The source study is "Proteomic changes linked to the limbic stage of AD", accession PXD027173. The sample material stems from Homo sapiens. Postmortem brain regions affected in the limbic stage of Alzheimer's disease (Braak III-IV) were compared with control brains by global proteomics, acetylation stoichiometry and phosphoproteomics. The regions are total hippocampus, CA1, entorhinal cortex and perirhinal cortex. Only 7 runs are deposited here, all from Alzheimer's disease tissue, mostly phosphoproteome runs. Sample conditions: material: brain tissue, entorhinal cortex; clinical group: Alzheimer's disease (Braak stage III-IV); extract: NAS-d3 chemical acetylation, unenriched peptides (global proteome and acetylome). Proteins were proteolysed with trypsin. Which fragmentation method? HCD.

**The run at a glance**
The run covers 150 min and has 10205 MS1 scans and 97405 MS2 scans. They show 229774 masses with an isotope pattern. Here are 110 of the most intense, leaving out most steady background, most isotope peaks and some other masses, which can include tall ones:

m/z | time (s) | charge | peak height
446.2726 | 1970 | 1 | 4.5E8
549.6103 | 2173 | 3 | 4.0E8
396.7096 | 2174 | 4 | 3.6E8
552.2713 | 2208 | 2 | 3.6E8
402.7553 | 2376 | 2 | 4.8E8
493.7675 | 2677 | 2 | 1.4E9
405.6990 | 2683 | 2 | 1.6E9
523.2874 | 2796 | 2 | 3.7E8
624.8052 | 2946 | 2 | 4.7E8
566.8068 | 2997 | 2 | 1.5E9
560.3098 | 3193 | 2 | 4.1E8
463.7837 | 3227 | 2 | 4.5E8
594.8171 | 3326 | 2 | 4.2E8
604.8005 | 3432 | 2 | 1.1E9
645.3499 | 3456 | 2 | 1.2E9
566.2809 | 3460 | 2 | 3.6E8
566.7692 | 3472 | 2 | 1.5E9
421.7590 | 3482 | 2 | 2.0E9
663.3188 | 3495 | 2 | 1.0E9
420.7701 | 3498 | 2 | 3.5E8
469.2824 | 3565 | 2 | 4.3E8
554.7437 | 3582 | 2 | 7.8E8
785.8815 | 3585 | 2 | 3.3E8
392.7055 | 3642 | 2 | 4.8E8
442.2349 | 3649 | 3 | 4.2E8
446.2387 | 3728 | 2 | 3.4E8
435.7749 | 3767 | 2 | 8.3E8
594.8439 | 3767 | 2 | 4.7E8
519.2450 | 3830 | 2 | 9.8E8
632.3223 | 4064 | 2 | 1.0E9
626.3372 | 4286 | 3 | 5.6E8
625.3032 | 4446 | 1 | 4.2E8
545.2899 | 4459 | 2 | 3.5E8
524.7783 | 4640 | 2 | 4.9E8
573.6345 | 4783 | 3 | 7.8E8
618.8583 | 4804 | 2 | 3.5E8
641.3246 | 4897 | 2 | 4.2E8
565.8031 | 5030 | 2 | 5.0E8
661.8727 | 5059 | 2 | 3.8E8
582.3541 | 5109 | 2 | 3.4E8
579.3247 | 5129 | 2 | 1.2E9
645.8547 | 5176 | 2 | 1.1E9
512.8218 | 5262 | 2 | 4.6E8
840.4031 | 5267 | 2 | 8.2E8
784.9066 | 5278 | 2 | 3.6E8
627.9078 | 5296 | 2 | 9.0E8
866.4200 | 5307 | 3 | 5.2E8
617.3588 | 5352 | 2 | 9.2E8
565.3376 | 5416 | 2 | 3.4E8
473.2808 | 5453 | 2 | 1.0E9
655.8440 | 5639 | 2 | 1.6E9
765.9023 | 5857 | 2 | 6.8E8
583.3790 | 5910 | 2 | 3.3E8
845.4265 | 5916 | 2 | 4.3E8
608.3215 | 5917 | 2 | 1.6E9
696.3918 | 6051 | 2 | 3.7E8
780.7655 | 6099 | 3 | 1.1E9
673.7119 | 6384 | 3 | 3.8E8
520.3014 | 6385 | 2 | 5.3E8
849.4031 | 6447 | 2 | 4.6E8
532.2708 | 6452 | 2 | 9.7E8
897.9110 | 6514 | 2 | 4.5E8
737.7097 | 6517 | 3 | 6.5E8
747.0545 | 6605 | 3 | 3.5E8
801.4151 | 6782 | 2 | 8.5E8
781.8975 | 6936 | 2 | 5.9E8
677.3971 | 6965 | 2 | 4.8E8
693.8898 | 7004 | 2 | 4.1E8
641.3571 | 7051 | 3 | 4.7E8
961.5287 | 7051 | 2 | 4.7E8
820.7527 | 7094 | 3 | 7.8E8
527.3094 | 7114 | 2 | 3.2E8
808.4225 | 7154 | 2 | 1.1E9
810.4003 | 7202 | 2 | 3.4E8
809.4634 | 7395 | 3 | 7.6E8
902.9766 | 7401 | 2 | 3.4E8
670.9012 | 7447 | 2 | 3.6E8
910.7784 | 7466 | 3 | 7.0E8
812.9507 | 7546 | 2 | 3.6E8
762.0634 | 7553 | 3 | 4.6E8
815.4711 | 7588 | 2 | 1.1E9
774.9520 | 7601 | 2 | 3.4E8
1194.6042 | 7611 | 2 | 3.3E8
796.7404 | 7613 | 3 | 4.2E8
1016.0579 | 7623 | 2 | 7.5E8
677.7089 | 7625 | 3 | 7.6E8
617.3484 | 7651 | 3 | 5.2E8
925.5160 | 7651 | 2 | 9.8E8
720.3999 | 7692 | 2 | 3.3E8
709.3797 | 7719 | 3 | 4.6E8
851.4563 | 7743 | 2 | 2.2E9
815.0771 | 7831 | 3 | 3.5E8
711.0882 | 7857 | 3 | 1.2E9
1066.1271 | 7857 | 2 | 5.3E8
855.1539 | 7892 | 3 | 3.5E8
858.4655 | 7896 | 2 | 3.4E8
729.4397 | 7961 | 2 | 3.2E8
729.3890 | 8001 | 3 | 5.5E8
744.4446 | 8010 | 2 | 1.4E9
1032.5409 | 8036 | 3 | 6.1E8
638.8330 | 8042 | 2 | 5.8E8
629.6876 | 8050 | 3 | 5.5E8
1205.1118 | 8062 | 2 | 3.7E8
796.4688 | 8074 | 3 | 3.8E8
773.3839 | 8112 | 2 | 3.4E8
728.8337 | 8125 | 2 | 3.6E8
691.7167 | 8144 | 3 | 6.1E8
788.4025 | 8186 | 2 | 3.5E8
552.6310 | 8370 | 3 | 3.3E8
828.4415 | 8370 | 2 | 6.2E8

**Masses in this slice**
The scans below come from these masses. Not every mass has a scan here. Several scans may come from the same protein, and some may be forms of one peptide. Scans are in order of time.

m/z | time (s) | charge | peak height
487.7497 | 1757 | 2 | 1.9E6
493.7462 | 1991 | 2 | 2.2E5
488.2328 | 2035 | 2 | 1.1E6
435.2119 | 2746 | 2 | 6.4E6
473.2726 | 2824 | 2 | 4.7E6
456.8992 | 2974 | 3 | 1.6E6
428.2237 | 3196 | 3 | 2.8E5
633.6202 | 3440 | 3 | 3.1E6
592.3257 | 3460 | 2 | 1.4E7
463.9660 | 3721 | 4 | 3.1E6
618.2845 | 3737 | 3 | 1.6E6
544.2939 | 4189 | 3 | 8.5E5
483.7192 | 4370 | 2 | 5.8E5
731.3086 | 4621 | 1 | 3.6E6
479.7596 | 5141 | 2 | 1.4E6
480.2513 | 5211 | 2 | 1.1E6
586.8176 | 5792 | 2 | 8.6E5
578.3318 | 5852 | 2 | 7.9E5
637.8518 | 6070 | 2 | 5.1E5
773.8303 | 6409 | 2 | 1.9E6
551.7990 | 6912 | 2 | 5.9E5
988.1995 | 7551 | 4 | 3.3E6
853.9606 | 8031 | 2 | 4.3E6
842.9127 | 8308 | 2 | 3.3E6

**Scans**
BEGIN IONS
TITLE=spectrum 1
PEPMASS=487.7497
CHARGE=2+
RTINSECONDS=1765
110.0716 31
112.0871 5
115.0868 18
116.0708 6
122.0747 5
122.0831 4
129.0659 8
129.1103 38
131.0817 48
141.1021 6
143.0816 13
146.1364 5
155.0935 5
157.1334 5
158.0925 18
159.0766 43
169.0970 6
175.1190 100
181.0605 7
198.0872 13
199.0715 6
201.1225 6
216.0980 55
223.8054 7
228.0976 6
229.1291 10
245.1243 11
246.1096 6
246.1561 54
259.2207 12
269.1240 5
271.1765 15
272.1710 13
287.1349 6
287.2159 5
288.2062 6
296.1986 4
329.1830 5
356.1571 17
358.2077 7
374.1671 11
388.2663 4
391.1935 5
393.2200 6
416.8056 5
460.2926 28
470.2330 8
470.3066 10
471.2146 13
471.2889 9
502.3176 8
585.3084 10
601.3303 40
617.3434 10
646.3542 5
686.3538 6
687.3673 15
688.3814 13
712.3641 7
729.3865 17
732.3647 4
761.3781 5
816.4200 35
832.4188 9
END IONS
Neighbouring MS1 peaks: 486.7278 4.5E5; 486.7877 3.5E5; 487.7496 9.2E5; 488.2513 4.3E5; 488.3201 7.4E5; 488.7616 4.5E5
ID: SASQIPSER
Match probability: 0.99
Annotation:
175.1190 y1 +R
391.1935 y3 +SE
601.3303 y5 +IP
729.3865 y6 +Q
816.4200 y7 +S
159.0766 b2 +SA
246.1096 b3 +S
374.1671 b4 +Q
158.0925 y1-NH3
287.1349 y2-NH3
470.2330 y4-H2O
471.2146 y4-NH3
712.3641 y6-NH3
228.0976 b3-H2O
356.1571 b4-H2O
131.0817 a2
198.0872 int SQ-H2O
216.0980 int SQ
329.1830 int SQI
112.0871 imm R-NH3

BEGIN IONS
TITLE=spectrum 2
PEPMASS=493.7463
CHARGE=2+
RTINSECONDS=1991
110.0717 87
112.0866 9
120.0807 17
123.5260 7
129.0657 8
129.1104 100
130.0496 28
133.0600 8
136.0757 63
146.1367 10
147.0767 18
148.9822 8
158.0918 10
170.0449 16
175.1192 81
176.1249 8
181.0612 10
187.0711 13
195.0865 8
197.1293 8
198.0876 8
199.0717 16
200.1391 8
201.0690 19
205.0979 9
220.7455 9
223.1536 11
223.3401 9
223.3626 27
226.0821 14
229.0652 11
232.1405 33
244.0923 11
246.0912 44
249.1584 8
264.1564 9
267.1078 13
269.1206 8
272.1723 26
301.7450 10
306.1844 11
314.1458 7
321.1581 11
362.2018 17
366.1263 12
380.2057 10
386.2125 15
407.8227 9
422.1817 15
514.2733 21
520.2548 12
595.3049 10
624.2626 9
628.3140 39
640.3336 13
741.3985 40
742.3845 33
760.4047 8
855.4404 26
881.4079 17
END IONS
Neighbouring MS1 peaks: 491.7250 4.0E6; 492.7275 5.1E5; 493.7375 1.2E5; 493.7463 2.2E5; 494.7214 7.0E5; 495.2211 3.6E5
ID: MNLNQNPR
Match probability: 0.99
Annotation:
175.1192 y1 +R
272.1723 y2 +P
386.2125 y3 +N
514.2733 y4 +Q
628.3140 y5 +N
741.3985 y6 +L
855.4404 y7 +N
246.0912 b2 +MN
158.0918 y1-NH3
229.0652 b2-NH3
112.0866 imm R-NH3
176.1249 y1 iso1

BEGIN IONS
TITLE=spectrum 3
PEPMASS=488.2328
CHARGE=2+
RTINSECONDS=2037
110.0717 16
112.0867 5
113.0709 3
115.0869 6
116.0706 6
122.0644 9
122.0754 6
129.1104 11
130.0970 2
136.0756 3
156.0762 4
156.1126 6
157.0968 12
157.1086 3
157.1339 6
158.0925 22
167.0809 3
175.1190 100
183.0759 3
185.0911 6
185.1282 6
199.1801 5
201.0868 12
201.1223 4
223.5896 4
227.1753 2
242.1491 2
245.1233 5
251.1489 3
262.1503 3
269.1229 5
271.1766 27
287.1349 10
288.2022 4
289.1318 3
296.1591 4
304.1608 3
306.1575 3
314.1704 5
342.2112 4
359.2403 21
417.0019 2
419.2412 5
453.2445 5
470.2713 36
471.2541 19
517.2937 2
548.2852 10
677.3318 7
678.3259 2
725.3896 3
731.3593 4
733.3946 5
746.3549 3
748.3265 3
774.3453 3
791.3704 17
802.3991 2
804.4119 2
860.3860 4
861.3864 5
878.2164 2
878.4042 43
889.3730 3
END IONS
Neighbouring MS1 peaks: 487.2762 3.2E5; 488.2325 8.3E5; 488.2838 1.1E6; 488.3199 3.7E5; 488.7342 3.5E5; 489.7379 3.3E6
ID: PSNEEIMR
Match probability: 0.99
Annotation:
175.1190 y1 +R
306.1575 y2 +M
419.2412 y3 +I
548.2852 y4 +E
677.3318 y5 +E
791.3704 y6 +N
878.4042 y7 +S
185.0911 b2 +PS
157.1086 y1-H2O
158.0925 y1-NH3
289.1318 y2-NH3
774.3453 y6-NH3
860.3860 y7-H2O
861.3864 y7-NH3
167.0809 b2-H2O
157.0968 a2
112.0867 imm R-NH3

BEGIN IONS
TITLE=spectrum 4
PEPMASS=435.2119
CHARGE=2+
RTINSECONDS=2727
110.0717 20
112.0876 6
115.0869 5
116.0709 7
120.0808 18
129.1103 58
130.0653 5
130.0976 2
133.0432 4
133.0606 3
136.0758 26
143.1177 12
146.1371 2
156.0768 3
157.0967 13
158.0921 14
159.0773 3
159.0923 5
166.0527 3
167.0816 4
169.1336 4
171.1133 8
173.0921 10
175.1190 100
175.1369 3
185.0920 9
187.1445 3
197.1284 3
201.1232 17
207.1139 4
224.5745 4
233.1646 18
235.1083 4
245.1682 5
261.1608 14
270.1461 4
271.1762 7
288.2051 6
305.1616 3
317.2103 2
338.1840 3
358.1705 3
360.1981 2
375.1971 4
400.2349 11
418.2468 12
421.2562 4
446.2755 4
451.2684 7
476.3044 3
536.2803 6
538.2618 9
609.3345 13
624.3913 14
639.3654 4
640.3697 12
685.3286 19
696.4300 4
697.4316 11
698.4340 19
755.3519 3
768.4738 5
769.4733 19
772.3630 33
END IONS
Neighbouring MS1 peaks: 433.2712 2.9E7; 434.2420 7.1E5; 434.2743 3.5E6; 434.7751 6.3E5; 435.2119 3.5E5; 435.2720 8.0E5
ID: PSFYAER
Match probability: 0.98
Annotation:
175.1190 y1 +R
375.1971 y3 +AE
538.2618 y4 +Y
685.3286 y5 +F
772.3630 y6 +S
185.0920 b2 +PS
158.0921 y1-NH3
358.1705 y3-NH3
167.0816 b2-H2O
157.0967 a2
112.0876 imm R-NH3
120.0808 imm F
136.0758 imm Y

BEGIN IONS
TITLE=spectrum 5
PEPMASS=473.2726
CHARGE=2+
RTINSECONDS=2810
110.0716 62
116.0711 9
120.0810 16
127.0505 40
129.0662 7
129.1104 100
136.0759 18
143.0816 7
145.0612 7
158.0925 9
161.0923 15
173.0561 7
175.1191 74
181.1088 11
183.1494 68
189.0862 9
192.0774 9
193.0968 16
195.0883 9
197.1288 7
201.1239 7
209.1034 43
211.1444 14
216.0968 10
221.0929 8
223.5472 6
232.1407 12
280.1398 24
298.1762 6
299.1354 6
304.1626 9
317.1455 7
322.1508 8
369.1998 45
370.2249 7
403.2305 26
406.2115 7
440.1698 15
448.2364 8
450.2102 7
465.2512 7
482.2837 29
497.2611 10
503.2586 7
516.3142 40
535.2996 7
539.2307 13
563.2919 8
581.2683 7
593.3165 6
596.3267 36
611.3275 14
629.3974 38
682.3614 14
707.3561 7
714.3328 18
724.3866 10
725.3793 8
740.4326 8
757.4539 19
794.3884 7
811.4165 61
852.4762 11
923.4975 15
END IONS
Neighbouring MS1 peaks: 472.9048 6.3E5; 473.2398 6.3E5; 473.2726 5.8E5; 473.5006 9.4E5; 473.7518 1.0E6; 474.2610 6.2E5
ID: TSQLIVER
Match probability: 0.99
Annotation:
175.1191 y1 +R
304.1626 y2 +E
403.2305 y3 +V
516.3142 y4 +I
629.3974 y5 +L
757.4539 y6 +Q
189.0862 b2 +TS
317.1455 b3 +Q
158.0925 y1-NH3
740.4326 y6-NH3
370.2249 y6-H2O²⁺
299.1354 b3-H2O
161.0923 a2

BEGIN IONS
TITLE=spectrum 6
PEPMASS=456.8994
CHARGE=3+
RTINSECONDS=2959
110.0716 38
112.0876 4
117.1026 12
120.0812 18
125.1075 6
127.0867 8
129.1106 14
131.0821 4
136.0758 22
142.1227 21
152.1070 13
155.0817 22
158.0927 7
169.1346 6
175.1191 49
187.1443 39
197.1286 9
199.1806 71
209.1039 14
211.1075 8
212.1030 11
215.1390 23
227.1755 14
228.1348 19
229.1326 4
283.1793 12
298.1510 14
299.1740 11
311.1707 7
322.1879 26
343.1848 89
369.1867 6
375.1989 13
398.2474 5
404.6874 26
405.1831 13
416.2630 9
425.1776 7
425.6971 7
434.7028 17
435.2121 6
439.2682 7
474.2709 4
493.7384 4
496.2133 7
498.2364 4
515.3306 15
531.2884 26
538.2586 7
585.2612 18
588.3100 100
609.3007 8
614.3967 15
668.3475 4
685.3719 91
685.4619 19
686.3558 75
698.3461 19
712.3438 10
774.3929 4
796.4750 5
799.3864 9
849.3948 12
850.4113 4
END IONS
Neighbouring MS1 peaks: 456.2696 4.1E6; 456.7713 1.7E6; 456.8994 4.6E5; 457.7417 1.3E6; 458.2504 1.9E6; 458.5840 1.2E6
ID: LTPAHHFQDFR
Match probability: 0.85
Next best: another sequence or form (confidence 0.15)
Annotation:
175.1191 y1 +R
322.1879 y2 +F
712.3438 y5 +FQD
849.3948 y6 +H
493.7384 y7²⁺ +H
215.1390 b2 +LT
158.0927 y1-NH3
197.1286 b2-H2O
187.1443 a2
110.0716 imm H
112.0876 imm R-NH3
120.0812 imm F

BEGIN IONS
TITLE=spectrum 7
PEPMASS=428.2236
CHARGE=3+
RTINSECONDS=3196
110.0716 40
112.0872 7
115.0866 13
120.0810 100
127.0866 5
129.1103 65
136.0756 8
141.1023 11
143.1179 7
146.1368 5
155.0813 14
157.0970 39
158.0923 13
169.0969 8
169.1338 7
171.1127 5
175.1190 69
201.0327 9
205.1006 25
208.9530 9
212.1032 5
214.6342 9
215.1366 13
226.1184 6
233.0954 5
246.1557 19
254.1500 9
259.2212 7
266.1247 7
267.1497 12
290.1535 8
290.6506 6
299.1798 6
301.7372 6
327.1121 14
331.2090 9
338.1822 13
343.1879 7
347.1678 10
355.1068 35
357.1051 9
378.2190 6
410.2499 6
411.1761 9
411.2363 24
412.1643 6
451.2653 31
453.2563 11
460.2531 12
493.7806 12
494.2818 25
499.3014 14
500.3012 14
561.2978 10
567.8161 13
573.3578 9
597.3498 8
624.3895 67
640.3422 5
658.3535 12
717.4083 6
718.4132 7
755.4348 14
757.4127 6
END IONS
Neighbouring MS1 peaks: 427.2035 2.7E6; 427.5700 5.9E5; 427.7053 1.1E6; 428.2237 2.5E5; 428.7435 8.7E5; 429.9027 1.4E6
ID: QYHPVPTLGDR
Match probability: 0.99
Annotation:
175.1190 y1 +R
347.1678 y3 +GD
460.2531 y4 +L
561.2978 y5 +T
658.3535 y6 +P
757.4127 y7 +V
158.0923 y1-NH3
640.3422 y6-H2O
411.1761 b3-H2O
412.1643 b3-NH3
110.0716 imm H
112.0872 imm R-NH3
136.0756 imm Y

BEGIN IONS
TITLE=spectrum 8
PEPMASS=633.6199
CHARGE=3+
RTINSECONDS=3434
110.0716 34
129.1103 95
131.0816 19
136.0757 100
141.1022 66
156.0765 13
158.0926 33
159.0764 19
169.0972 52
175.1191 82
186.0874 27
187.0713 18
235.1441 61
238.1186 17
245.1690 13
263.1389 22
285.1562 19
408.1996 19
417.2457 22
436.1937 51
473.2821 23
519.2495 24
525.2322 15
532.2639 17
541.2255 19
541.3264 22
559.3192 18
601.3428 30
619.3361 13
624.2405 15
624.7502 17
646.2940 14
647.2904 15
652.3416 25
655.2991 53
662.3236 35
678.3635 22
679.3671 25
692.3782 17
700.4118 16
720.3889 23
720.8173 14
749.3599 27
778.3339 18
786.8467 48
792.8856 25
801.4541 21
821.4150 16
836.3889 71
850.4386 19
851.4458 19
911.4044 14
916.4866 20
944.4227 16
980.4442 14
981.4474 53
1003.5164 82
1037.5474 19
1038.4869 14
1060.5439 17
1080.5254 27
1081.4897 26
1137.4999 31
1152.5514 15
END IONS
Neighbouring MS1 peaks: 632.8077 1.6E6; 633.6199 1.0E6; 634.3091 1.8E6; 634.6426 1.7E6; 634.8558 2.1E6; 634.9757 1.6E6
ID: ASPAPGSGHPEGPGAHLDMN
Match probability: 0.60
Next best: another sequence or form (confidence 0.40)
Annotation:
911.4044 y9
1137.4999 y11 +PE
786.8467 y16²⁺
159.0764 b2 +AS
778.3339 y16-NH3²⁺
238.1186 b3-H2O
131.0816 a2
110.0716 imm H

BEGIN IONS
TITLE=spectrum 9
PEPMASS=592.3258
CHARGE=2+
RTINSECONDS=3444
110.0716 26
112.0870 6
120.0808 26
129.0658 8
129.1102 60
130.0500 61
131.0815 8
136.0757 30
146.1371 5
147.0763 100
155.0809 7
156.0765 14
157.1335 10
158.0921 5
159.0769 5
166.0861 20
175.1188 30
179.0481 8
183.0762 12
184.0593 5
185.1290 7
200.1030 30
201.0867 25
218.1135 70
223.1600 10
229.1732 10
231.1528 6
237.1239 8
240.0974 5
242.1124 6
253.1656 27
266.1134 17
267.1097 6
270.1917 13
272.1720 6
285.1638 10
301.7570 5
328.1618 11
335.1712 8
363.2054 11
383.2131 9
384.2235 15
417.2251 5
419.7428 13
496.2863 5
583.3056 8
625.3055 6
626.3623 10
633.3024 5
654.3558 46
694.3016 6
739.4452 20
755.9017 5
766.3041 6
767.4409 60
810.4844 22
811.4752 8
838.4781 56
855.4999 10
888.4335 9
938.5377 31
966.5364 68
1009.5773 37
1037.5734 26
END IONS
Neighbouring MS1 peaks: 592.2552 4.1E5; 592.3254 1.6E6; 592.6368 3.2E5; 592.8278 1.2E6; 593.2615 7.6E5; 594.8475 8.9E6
ID: LRPESALAQAQ
Match probability: 0.99
Annotation:
147.0763 y1 +Q
218.1135 y2 +A
270.1917 b2 +LR
496.2863 b4 +PE
654.3558 b6 +SA
767.4409 b7 +L
384.2235 b7²⁺
838.4781 b8 +A
419.7428 b8²⁺
966.5364 b9 +Q
1037.5734 b10 +A
129.0658 y1-H2O
130.0500 y1-NH3
200.1030 y2-H2O
201.0867 y2-NH3
328.1618 y3-H2O
253.1656 b2-NH3
626.3623 a6
739.4452 a7
810.4844 a8
938.5377 a9
1009.5773 a10
131.0815 int SA-CO
157.1335 int AL-CO
159.0769 int SA
185.1290 int AL
112.0870 imm R-NH3

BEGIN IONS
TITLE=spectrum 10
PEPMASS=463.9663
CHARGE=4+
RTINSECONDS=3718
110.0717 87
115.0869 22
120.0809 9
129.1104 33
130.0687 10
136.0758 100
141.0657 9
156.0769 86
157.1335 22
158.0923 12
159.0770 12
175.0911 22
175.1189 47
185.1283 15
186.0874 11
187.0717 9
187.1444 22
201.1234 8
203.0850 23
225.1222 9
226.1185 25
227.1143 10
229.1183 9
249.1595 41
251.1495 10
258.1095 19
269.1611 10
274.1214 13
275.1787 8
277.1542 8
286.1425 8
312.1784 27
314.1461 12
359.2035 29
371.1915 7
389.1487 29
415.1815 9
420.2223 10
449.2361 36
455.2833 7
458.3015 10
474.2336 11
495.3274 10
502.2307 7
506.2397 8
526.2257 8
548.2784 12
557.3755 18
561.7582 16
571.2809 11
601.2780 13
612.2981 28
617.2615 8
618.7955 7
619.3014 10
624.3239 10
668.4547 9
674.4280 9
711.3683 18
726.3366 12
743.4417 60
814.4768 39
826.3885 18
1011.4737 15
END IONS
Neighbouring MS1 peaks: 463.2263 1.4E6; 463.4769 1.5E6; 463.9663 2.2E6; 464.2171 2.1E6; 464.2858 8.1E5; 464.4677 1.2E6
ID: MAADIDPQNADVYHHR
Match probability: 0.99
Annotation:
175.1189 y1 +R
312.1784 y2 +H
449.2361 y3 +H
225.1222 y3²⁺
612.2981 y4 +Y
711.3683 y5 +V
826.3885 y6 +D
1011.4737 y8 +NA
506.2397 y8²⁺
618.7955 y10²⁺ +PQ
203.0850 b2 +MA
274.1214 b3 +A
389.1487 b4 +D
502.2307 b5 +I
617.2615 b6 +D
158.0923 y1-NH3
561.7582 y9-NH3²⁺
175.0911 a2
474.2336 a5
159.0770 int AD-CO
186.0874 int NA
187.0717 int AD
201.1234 int DI-CO
226.1185 int PQ
229.1183 int DI
258.1095 int AAD
314.1461 int QNA
371.1915 int AADI
415.1815 int ADID
526.2257 int PQNAD
110.0717 imm H
136.0758 imm Y
619.3014 y10²⁺ iso1

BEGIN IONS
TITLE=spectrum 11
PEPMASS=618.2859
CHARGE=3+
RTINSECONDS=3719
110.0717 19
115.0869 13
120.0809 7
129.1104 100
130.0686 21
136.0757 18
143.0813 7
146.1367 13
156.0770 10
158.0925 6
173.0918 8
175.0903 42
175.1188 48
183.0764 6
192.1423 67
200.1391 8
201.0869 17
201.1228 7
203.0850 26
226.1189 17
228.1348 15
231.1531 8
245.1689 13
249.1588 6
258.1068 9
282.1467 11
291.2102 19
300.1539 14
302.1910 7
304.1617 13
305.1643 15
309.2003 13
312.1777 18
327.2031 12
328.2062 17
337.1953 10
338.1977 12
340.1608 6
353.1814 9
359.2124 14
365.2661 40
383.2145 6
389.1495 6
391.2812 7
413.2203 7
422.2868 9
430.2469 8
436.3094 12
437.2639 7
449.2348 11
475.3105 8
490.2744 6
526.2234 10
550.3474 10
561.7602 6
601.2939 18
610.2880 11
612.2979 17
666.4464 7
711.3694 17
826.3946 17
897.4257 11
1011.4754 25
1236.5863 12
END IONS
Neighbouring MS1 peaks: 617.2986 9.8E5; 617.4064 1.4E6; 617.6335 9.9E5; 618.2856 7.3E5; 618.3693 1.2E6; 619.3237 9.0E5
Same neutral mass as scan 10, at another charge and at about the same time. The peaks in common include that scan's b4, y1, y2, y3, y4, y5, y6 and y8.
ID: MAADIDPQNADVYHHR
Match probability: 0.99
Annotation:
175.1188 y1 +R
312.1777 y2 +H
449.2348 y3 +H
612.2979 y4 +Y
711.3694 y5 +V
826.3946 y6 +D
897.4257 y7 +A
1011.4754 y8 +N
1236.5863 y10 +PQ
203.0850 b2 +MA
389.1495 b4 +AD
158.0925 y1-NH3
561.7602 y9-NH3²⁺
610.2880 y10-NH3²⁺
175.0903 a2
258.1068 int AAD
300.1539 int ADI
340.1608 int PQN
526.2234 int PQNAD
110.0717 imm H
136.0757 imm Y

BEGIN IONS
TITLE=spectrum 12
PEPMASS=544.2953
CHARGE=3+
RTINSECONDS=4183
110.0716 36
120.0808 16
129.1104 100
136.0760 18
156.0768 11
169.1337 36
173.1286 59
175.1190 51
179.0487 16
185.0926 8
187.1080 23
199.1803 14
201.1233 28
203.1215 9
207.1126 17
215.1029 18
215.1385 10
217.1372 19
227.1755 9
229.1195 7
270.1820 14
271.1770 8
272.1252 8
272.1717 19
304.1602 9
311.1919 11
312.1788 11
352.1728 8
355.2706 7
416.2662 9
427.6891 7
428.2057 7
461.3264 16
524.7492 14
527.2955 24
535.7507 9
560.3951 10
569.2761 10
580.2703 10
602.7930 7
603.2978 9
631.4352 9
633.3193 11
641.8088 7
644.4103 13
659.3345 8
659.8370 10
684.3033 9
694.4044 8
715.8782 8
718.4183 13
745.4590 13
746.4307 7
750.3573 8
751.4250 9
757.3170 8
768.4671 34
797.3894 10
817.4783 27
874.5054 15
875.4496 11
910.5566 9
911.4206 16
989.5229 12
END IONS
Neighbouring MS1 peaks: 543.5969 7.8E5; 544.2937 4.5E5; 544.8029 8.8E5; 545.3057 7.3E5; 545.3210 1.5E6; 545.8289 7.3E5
ID: SLLLGVHNIDQHER
Match probability: 0.99
Annotation:
175.1190 y1 +R
304.1602 y2 +E
569.2761 y4 +QH
684.3033 y5 +D
797.3894 y6 +I
911.4206 y7 +N
524.7492 y8²⁺ +H
602.7930 y10²⁺ +GV
659.3345 y11²⁺ +L
715.8782 y12²⁺ +L
201.1233 b2 +SL
173.1286 a2
270.1820 int LGV
110.0716 imm H
603.2978 y10²⁺ iso1
659.8370 y11²⁺ iso1

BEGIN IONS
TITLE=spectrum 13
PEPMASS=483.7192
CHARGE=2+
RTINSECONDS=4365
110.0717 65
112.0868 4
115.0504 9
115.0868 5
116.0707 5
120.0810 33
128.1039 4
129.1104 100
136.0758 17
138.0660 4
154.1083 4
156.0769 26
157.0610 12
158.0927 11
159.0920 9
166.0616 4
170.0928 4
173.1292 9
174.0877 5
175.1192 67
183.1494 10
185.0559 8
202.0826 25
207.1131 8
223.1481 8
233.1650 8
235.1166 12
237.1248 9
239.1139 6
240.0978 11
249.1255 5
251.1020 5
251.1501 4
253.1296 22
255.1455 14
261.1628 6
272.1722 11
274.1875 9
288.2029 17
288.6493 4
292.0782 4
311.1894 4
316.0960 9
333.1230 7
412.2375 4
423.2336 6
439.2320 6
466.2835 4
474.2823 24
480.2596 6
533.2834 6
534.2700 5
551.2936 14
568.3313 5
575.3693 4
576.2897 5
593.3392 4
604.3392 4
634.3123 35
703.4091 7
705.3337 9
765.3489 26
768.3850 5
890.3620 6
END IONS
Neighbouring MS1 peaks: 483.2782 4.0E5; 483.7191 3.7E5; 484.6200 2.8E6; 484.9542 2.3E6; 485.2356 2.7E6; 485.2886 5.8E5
ID: SNMC(+57.02)WLR
Match probability: 0.99
Annotation:
175.1192 y1 +R
288.2029 y2 +L
474.2823 y3 +W
634.3123 y4 +C(+57.02)
765.3489 y5 +M
202.0826 b2 +SN
333.1230 b3 +M
158.0927 y1-NH3
185.0559 b2-NH3
316.0960 b3-NH3
174.0877 a2
112.0868 imm R-NH3
159.0920 imm W

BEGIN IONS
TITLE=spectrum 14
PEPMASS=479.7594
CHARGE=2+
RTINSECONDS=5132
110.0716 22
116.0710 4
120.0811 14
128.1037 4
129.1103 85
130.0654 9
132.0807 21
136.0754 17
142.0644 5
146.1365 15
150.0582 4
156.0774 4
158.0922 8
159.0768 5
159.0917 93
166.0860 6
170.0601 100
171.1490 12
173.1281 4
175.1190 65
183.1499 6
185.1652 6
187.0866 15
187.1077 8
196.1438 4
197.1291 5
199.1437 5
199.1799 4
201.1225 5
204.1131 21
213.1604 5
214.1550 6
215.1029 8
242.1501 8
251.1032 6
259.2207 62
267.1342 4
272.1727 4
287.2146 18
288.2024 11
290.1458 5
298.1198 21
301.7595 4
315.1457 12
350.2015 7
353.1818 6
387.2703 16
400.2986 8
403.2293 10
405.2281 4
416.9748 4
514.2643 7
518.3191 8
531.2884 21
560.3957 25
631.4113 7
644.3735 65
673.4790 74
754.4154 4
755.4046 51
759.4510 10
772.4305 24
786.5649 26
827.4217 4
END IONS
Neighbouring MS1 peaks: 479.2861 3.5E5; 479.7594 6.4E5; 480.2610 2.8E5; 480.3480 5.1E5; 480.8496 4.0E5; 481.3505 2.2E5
ID: WQIQLDR
Match probability: 0.99
Annotation:
175.1190 y1 +R
290.1458 y2 +D
403.2293 y3 +L
531.2884 y4 +Q
644.3735 y5 +I
772.4305 y6 +Q
315.1457 b2 +WQ
158.0922 y1-NH3
514.2643 y4-NH3
754.4154 y6-H2O
755.4046 y6-NH3
298.1198 b2-NH3
159.0917 imm W

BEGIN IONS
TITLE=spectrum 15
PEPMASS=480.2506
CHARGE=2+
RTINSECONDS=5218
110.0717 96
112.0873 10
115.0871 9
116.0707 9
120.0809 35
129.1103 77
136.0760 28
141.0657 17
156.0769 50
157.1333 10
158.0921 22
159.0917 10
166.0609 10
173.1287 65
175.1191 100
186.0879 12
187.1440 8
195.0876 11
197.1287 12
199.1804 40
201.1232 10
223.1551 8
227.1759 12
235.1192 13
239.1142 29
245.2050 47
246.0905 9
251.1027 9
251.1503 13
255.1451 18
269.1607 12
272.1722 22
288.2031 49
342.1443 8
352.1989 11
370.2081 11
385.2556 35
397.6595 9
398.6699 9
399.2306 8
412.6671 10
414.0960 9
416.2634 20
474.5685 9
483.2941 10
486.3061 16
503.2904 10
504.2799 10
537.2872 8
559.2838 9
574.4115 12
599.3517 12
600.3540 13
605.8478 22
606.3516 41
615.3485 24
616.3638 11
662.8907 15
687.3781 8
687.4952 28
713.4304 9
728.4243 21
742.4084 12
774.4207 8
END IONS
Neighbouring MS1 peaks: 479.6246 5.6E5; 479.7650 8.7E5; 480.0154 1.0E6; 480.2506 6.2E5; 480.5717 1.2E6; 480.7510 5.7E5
ID: GGASGFLTLH
Match probability: 0.85
Next best: another sequence or form (confidence 0.15)
Annotation:
156.0769 y1 +H
269.1607 y2 +L
370.2081 y3 +T
483.2941 y4 +L
687.3781 y6 +GF
774.4207 y7 +S
186.0879 b3 +GGA
251.1503 y2-H2O
352.1989 y3-H2O
158.0921 a3
110.0717 imm H
120.0809 imm F

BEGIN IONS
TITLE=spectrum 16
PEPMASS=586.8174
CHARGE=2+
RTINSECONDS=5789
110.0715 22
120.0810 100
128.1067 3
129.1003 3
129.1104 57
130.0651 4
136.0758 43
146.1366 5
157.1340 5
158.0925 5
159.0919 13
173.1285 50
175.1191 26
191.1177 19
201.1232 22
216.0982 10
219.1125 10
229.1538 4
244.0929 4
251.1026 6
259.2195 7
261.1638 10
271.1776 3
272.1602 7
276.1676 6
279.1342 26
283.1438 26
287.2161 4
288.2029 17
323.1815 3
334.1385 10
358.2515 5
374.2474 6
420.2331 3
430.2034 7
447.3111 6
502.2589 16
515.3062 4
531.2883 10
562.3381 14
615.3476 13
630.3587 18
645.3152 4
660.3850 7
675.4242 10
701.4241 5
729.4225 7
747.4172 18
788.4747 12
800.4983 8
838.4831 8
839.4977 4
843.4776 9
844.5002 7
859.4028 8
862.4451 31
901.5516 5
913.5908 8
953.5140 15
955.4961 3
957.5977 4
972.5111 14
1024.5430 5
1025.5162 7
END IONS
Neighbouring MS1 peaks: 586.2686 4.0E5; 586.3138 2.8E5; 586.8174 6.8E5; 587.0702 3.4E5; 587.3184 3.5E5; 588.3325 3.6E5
ID: SIENVVQDLR
Match probability: 0.99
Annotation:
175.1191 y1 +R
288.2029 y2 +L
531.2883 y4 +QD
630.3587 y5 +V
729.4225 y6 +V
972.5111 y8 +EN
201.1232 b2 +SI
158.0925 y1-NH3
271.1776 y2-NH3
173.1285 a2

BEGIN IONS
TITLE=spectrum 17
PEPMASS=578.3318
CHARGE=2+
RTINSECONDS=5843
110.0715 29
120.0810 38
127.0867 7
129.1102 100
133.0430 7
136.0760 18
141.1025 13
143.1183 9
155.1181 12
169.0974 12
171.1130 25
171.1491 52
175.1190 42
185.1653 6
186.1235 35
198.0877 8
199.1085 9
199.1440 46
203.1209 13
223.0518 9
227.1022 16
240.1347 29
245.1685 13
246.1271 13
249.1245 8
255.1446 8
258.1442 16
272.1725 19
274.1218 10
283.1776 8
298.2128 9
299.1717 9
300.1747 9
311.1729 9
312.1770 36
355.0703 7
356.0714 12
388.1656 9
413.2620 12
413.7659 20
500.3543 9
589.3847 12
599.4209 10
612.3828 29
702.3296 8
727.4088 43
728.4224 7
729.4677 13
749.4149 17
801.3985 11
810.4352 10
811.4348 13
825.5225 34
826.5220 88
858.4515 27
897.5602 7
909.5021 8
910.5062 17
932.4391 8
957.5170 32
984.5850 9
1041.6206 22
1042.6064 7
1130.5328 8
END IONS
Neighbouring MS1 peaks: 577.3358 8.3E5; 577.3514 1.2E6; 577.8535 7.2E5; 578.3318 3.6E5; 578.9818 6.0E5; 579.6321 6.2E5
ID: VVVMN(+0.98)NILPR
Match probability: 0.98
Annotation:
175.1190 y1 +R
272.1725 y2 +P
612.3828 y5 +NIL
727.4088 y6 +N(+0.98)
858.4515 y7 +M
957.5170 y8 +V
199.1440 b2 +VV
298.2128 b3 +V
255.1446 y2-NH3
171.1491 a2

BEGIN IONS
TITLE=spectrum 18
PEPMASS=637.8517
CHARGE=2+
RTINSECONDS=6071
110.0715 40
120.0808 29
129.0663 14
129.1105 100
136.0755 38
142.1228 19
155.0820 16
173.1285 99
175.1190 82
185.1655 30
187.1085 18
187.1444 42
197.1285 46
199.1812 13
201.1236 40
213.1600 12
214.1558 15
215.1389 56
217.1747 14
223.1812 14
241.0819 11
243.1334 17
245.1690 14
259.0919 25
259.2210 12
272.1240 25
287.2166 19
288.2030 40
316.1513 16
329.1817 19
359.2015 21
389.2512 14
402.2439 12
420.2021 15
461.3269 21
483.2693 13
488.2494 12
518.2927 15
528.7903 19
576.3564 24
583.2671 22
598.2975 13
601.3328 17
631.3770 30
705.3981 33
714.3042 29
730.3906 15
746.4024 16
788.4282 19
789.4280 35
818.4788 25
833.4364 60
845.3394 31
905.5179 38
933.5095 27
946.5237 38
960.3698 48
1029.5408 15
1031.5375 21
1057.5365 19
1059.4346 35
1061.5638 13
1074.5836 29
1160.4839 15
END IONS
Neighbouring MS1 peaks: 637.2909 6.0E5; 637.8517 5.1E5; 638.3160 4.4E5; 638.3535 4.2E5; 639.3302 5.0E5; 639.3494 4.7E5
ID: TVQISDLETLR
Match probability: 0.99
Annotation:
175.1190 y1 +R
288.2030 y2 +L
389.2512 y3 +T
518.2927 y4 +E
631.3770 y5 +L
746.4024 y6 +D
833.4364 y7 +S
946.5237 y8 +I
1074.5836 y9 +Q
201.1236 b2 +TV
329.1817 b3 +Q
528.7903 y9-H2O²⁺
173.1285 a2
316.1513 int ISD

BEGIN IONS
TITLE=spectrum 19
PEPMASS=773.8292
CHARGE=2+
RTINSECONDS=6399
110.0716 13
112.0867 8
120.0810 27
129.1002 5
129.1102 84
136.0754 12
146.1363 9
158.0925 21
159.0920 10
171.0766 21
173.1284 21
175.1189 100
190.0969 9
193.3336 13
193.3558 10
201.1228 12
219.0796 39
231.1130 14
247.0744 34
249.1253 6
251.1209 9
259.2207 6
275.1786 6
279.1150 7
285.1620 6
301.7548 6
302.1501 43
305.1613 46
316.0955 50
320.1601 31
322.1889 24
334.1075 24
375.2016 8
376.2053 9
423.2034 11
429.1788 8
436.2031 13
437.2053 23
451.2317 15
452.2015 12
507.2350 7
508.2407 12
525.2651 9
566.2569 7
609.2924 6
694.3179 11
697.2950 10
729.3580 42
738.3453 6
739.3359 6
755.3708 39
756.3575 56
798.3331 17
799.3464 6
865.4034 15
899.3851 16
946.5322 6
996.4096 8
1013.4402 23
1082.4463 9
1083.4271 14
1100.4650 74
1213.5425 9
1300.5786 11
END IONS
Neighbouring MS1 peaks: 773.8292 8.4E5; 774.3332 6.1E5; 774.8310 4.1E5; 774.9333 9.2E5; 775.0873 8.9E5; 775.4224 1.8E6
ID: DMSISNTTMDEFR
Match probability: 0.99
Annotation:
175.1189 y1 +R
322.1889 y2 +F
451.2317 y3 +E
566.2569 y4 +D
697.2950 y5 +M
798.3331 y6 +T
899.3851 y7 +T
1013.4402 y8 +N
1100.4650 y9 +S
1213.5425 y10 +I
1300.5786 y11 +S
247.0744 b2 +DM
334.1075 b3 +S
158.0925 y1-NH3
305.1613 y2-NH3
996.4096 y8-NH3
1082.4463 y9-H2O
1083.4271 y9-NH3
316.0955 b3-H2O
429.1788 b4-H2O
219.0796 a2
173.1284 int SI-CO
201.1228 int SI
112.0867 imm R-NH3
120.0810 imm F

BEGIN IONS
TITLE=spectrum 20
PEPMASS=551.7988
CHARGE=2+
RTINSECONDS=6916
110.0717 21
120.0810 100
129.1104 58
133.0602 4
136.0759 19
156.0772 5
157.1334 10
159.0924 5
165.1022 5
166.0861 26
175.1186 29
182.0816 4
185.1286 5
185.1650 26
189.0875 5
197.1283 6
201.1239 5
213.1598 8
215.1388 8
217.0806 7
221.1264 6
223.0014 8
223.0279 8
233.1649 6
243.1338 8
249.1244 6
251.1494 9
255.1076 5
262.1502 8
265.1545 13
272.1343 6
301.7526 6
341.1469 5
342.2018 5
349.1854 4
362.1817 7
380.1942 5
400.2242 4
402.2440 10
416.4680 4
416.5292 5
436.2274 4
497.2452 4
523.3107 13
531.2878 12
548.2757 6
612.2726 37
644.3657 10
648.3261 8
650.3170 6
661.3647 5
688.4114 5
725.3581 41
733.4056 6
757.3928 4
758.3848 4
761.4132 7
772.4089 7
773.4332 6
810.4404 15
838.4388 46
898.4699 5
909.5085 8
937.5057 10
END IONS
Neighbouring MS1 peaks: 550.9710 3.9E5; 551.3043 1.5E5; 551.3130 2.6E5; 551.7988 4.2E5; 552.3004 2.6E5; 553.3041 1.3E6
ID: DRPQDIIVF
Match probability: 0.99
Annotation:
166.0861 y1 +F
265.1545 y2 +V
272.1343 b2 +DR
497.2452 b4 +PQ
249.1244 b4²⁺
612.2726 b5 +D
725.3581 b6 +I
838.4388 b7 +I
937.5057 b8 +V
255.1076 b2-NH3
810.4404 a7
909.5085 a8
341.1469 int PQD
342.2018 int DII
120.0810 imm F

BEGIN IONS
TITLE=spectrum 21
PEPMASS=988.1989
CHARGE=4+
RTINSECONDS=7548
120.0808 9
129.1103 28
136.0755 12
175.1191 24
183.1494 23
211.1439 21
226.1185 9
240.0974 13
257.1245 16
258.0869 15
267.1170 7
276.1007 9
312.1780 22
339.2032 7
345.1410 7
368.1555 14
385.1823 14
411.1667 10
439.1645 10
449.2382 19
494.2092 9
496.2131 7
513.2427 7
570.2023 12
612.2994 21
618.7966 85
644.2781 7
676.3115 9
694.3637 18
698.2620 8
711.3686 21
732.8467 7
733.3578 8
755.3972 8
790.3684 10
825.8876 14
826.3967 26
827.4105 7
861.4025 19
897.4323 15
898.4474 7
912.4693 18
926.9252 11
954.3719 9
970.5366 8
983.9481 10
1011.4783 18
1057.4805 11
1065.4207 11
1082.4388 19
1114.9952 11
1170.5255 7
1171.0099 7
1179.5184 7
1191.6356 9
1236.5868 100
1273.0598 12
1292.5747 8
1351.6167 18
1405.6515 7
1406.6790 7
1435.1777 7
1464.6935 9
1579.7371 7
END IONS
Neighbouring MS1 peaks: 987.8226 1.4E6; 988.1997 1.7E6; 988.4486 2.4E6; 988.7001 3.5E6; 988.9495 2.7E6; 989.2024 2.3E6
Compared with scan 10, this peptide measures about 2096.93 Da heavier. Shared peaks include scan 10's y1, y2, y3, y4, y5, y6, y8 and y10²⁺.
ID: GSMYMQQQQPLLSTQDFNMAADIDPQNADVYHHR
Match probability: 0.99
Annotation:
175.1191 y1 +R
312.1780 y2 +H
449.2382 y3 +H
612.2994 y4 +Y
711.3686 y5 +V
826.3967 y6 +D
897.4323 y7 +A
1011.4783 y8 +N
1236.5868 y10 +PQ
618.7966 y10²⁺
1351.6167 y11 +D
676.3115 y11²⁺
1464.6935 y12 +I
732.8467 y12²⁺
1579.7371 y13 +D
790.3684 y13²⁺
825.8876 y14²⁺ +A
861.4025 y15²⁺ +A
926.9252 y16²⁺ +M
983.9481 y17²⁺ +N
1057.4805 y18²⁺ +F
1114.9952 y19²⁺ +D
1273.0598 y22²⁺ +STQ
276.1007 b3 +GSM
439.1645 b4 +Y
570.2023 b5 +M
698.2620 b6 +Q
954.3719 b8 +QQ
1082.4388 b9 +Q
1292.5747 b11 +PL
1405.6515 b12 +L
258.0869 b3-H2O
1065.4207 b9-NH3
411.1667 a4
183.1494 int PL-CO
211.1439 int PL
226.1185 int QP
257.1245 int QQ
339.2032 int QPL
345.1410 int TQD
385.1823 int QQQ
513.2427 int QQQQ
120.0808 imm F
136.0755 imm Y

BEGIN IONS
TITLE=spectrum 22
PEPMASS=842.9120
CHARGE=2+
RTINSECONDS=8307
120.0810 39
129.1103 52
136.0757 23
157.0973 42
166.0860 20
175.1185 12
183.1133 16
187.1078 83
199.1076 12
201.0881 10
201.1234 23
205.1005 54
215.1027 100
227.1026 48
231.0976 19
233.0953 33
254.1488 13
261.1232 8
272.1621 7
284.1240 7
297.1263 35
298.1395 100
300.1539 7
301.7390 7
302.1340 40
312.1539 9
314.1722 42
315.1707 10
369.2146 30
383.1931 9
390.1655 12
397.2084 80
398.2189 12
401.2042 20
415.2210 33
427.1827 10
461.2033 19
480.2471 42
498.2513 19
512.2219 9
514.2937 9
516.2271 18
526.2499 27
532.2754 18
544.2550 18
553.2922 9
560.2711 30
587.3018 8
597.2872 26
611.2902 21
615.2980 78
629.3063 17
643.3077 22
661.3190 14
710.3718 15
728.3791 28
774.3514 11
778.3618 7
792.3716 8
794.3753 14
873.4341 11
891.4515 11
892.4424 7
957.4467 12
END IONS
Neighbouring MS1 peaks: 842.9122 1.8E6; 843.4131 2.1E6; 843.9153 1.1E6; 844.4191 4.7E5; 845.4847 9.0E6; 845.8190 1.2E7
ID: DVVTEAIYPEAVTMF
Match probability: 0.99
Annotation:
166.0860 y1 +F
297.1263 y2 +M
794.3753 y7
957.4467 y8 +Y
215.1027 b2 +DV
314.1722 b3 +V
415.2210 b4 +T
544.2550 b5 +E
615.2980 b6 +A
728.3791 b7 +I
891.4515 b8 +Y
397.2084 b4-H2O
526.2499 b5-H2O
597.2872 b6-H2O
710.3718 b7-H2O
873.4341 b8-H2O
187.1078 a2
587.3018 a6
183.1133 int VT-H2O
199.1076 int PE-CO
201.0881 int EA
201.1234 int VT
205.1005 int TM-CO
227.1026 int PE
231.0976 int TE
233.0953 int TM
254.1488 int AVT-H2O
261.1232 int YP
272.1621 int AVT
284.1240 int TEA-H2O
298.1395 int PEA
300.1539 int EAV
302.1340 int TEA
390.1655 int YPE
401.2042 int VTEA
461.2033 int YPEA
120.0810 imm F
136.0757 imm Y

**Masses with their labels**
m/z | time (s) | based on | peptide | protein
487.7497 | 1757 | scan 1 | SASQIPSER | PIP5K1C
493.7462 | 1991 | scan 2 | MNLNQNPR | PIP5K1C (or a close relative)
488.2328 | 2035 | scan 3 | PSNEEIMR | LETM1
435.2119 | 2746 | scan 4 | PSFYAER | PIP5K1C
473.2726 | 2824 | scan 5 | TSQLIVER | YKT6
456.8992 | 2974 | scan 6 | LTPAHHFQDFR | PIP5K1C
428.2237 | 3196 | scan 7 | QYHPVPTLGDR | GPM6B (or a close relative)
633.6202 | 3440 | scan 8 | ASPAPGSGHPEGPGAHLDMN (uncertain) | TOMM70, if the peptide is right
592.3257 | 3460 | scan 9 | LRPESALAQAQ | TOMM70
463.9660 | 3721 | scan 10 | MAADIDPQNADVYHHR | TOMM70
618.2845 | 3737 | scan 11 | MAADIDPQNADVYHHR | TOMM70
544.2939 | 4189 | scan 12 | SLLLGVHNIDQHER | PIP5K1C
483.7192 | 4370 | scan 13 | SNMC(+57.02)WLR | PMPCB
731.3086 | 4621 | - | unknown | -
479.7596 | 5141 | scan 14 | WQIQLDR | RGS7
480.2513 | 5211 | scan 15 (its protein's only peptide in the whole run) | GGASGFLTLH | CACNG8 (rests on one peptide)
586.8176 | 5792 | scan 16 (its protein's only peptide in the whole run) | SIENVVQDLR | TPH2 (rests on one peptide)
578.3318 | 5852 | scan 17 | VVVMN(+0.98)NILPR | PIP5K1C
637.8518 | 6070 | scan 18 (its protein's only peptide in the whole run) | TVQISDLETLR | PRMT2 (rests on one peptide)
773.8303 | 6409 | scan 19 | DMSISNTTMDEFR | CUL3
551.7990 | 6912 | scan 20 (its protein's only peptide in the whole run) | DRPQDIIVF | VPS45 (rests on one peptide)
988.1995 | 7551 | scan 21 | GSMYMQQQQPLLSTQDFNMAADIDPQNADVYHHR | TOMM70
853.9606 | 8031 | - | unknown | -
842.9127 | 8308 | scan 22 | DVVTEAIYPEAVTMF | PPP2R5D

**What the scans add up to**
- Scans 1, 2, 4, 6, 12 and 17: 6 peptides of Phosphatidylinositol 4-phosphate 5-kinase type-1 gamma (PIP5K1C, O60331). These scans cover residues 122-132, 207-214, 235-244, 318-331, 428-434 and 476-484 of its 668 residues. 1 of the peptides could also come from a close relative.
- Scans 9, 10, 11 and 21: 3 peptides of Mitochondrial import receptor subunit TOM70 (TOMM70, O94826). These scans cover residues 374-407 and 430-440 of its 608 residues. Scan 8 may belong here too.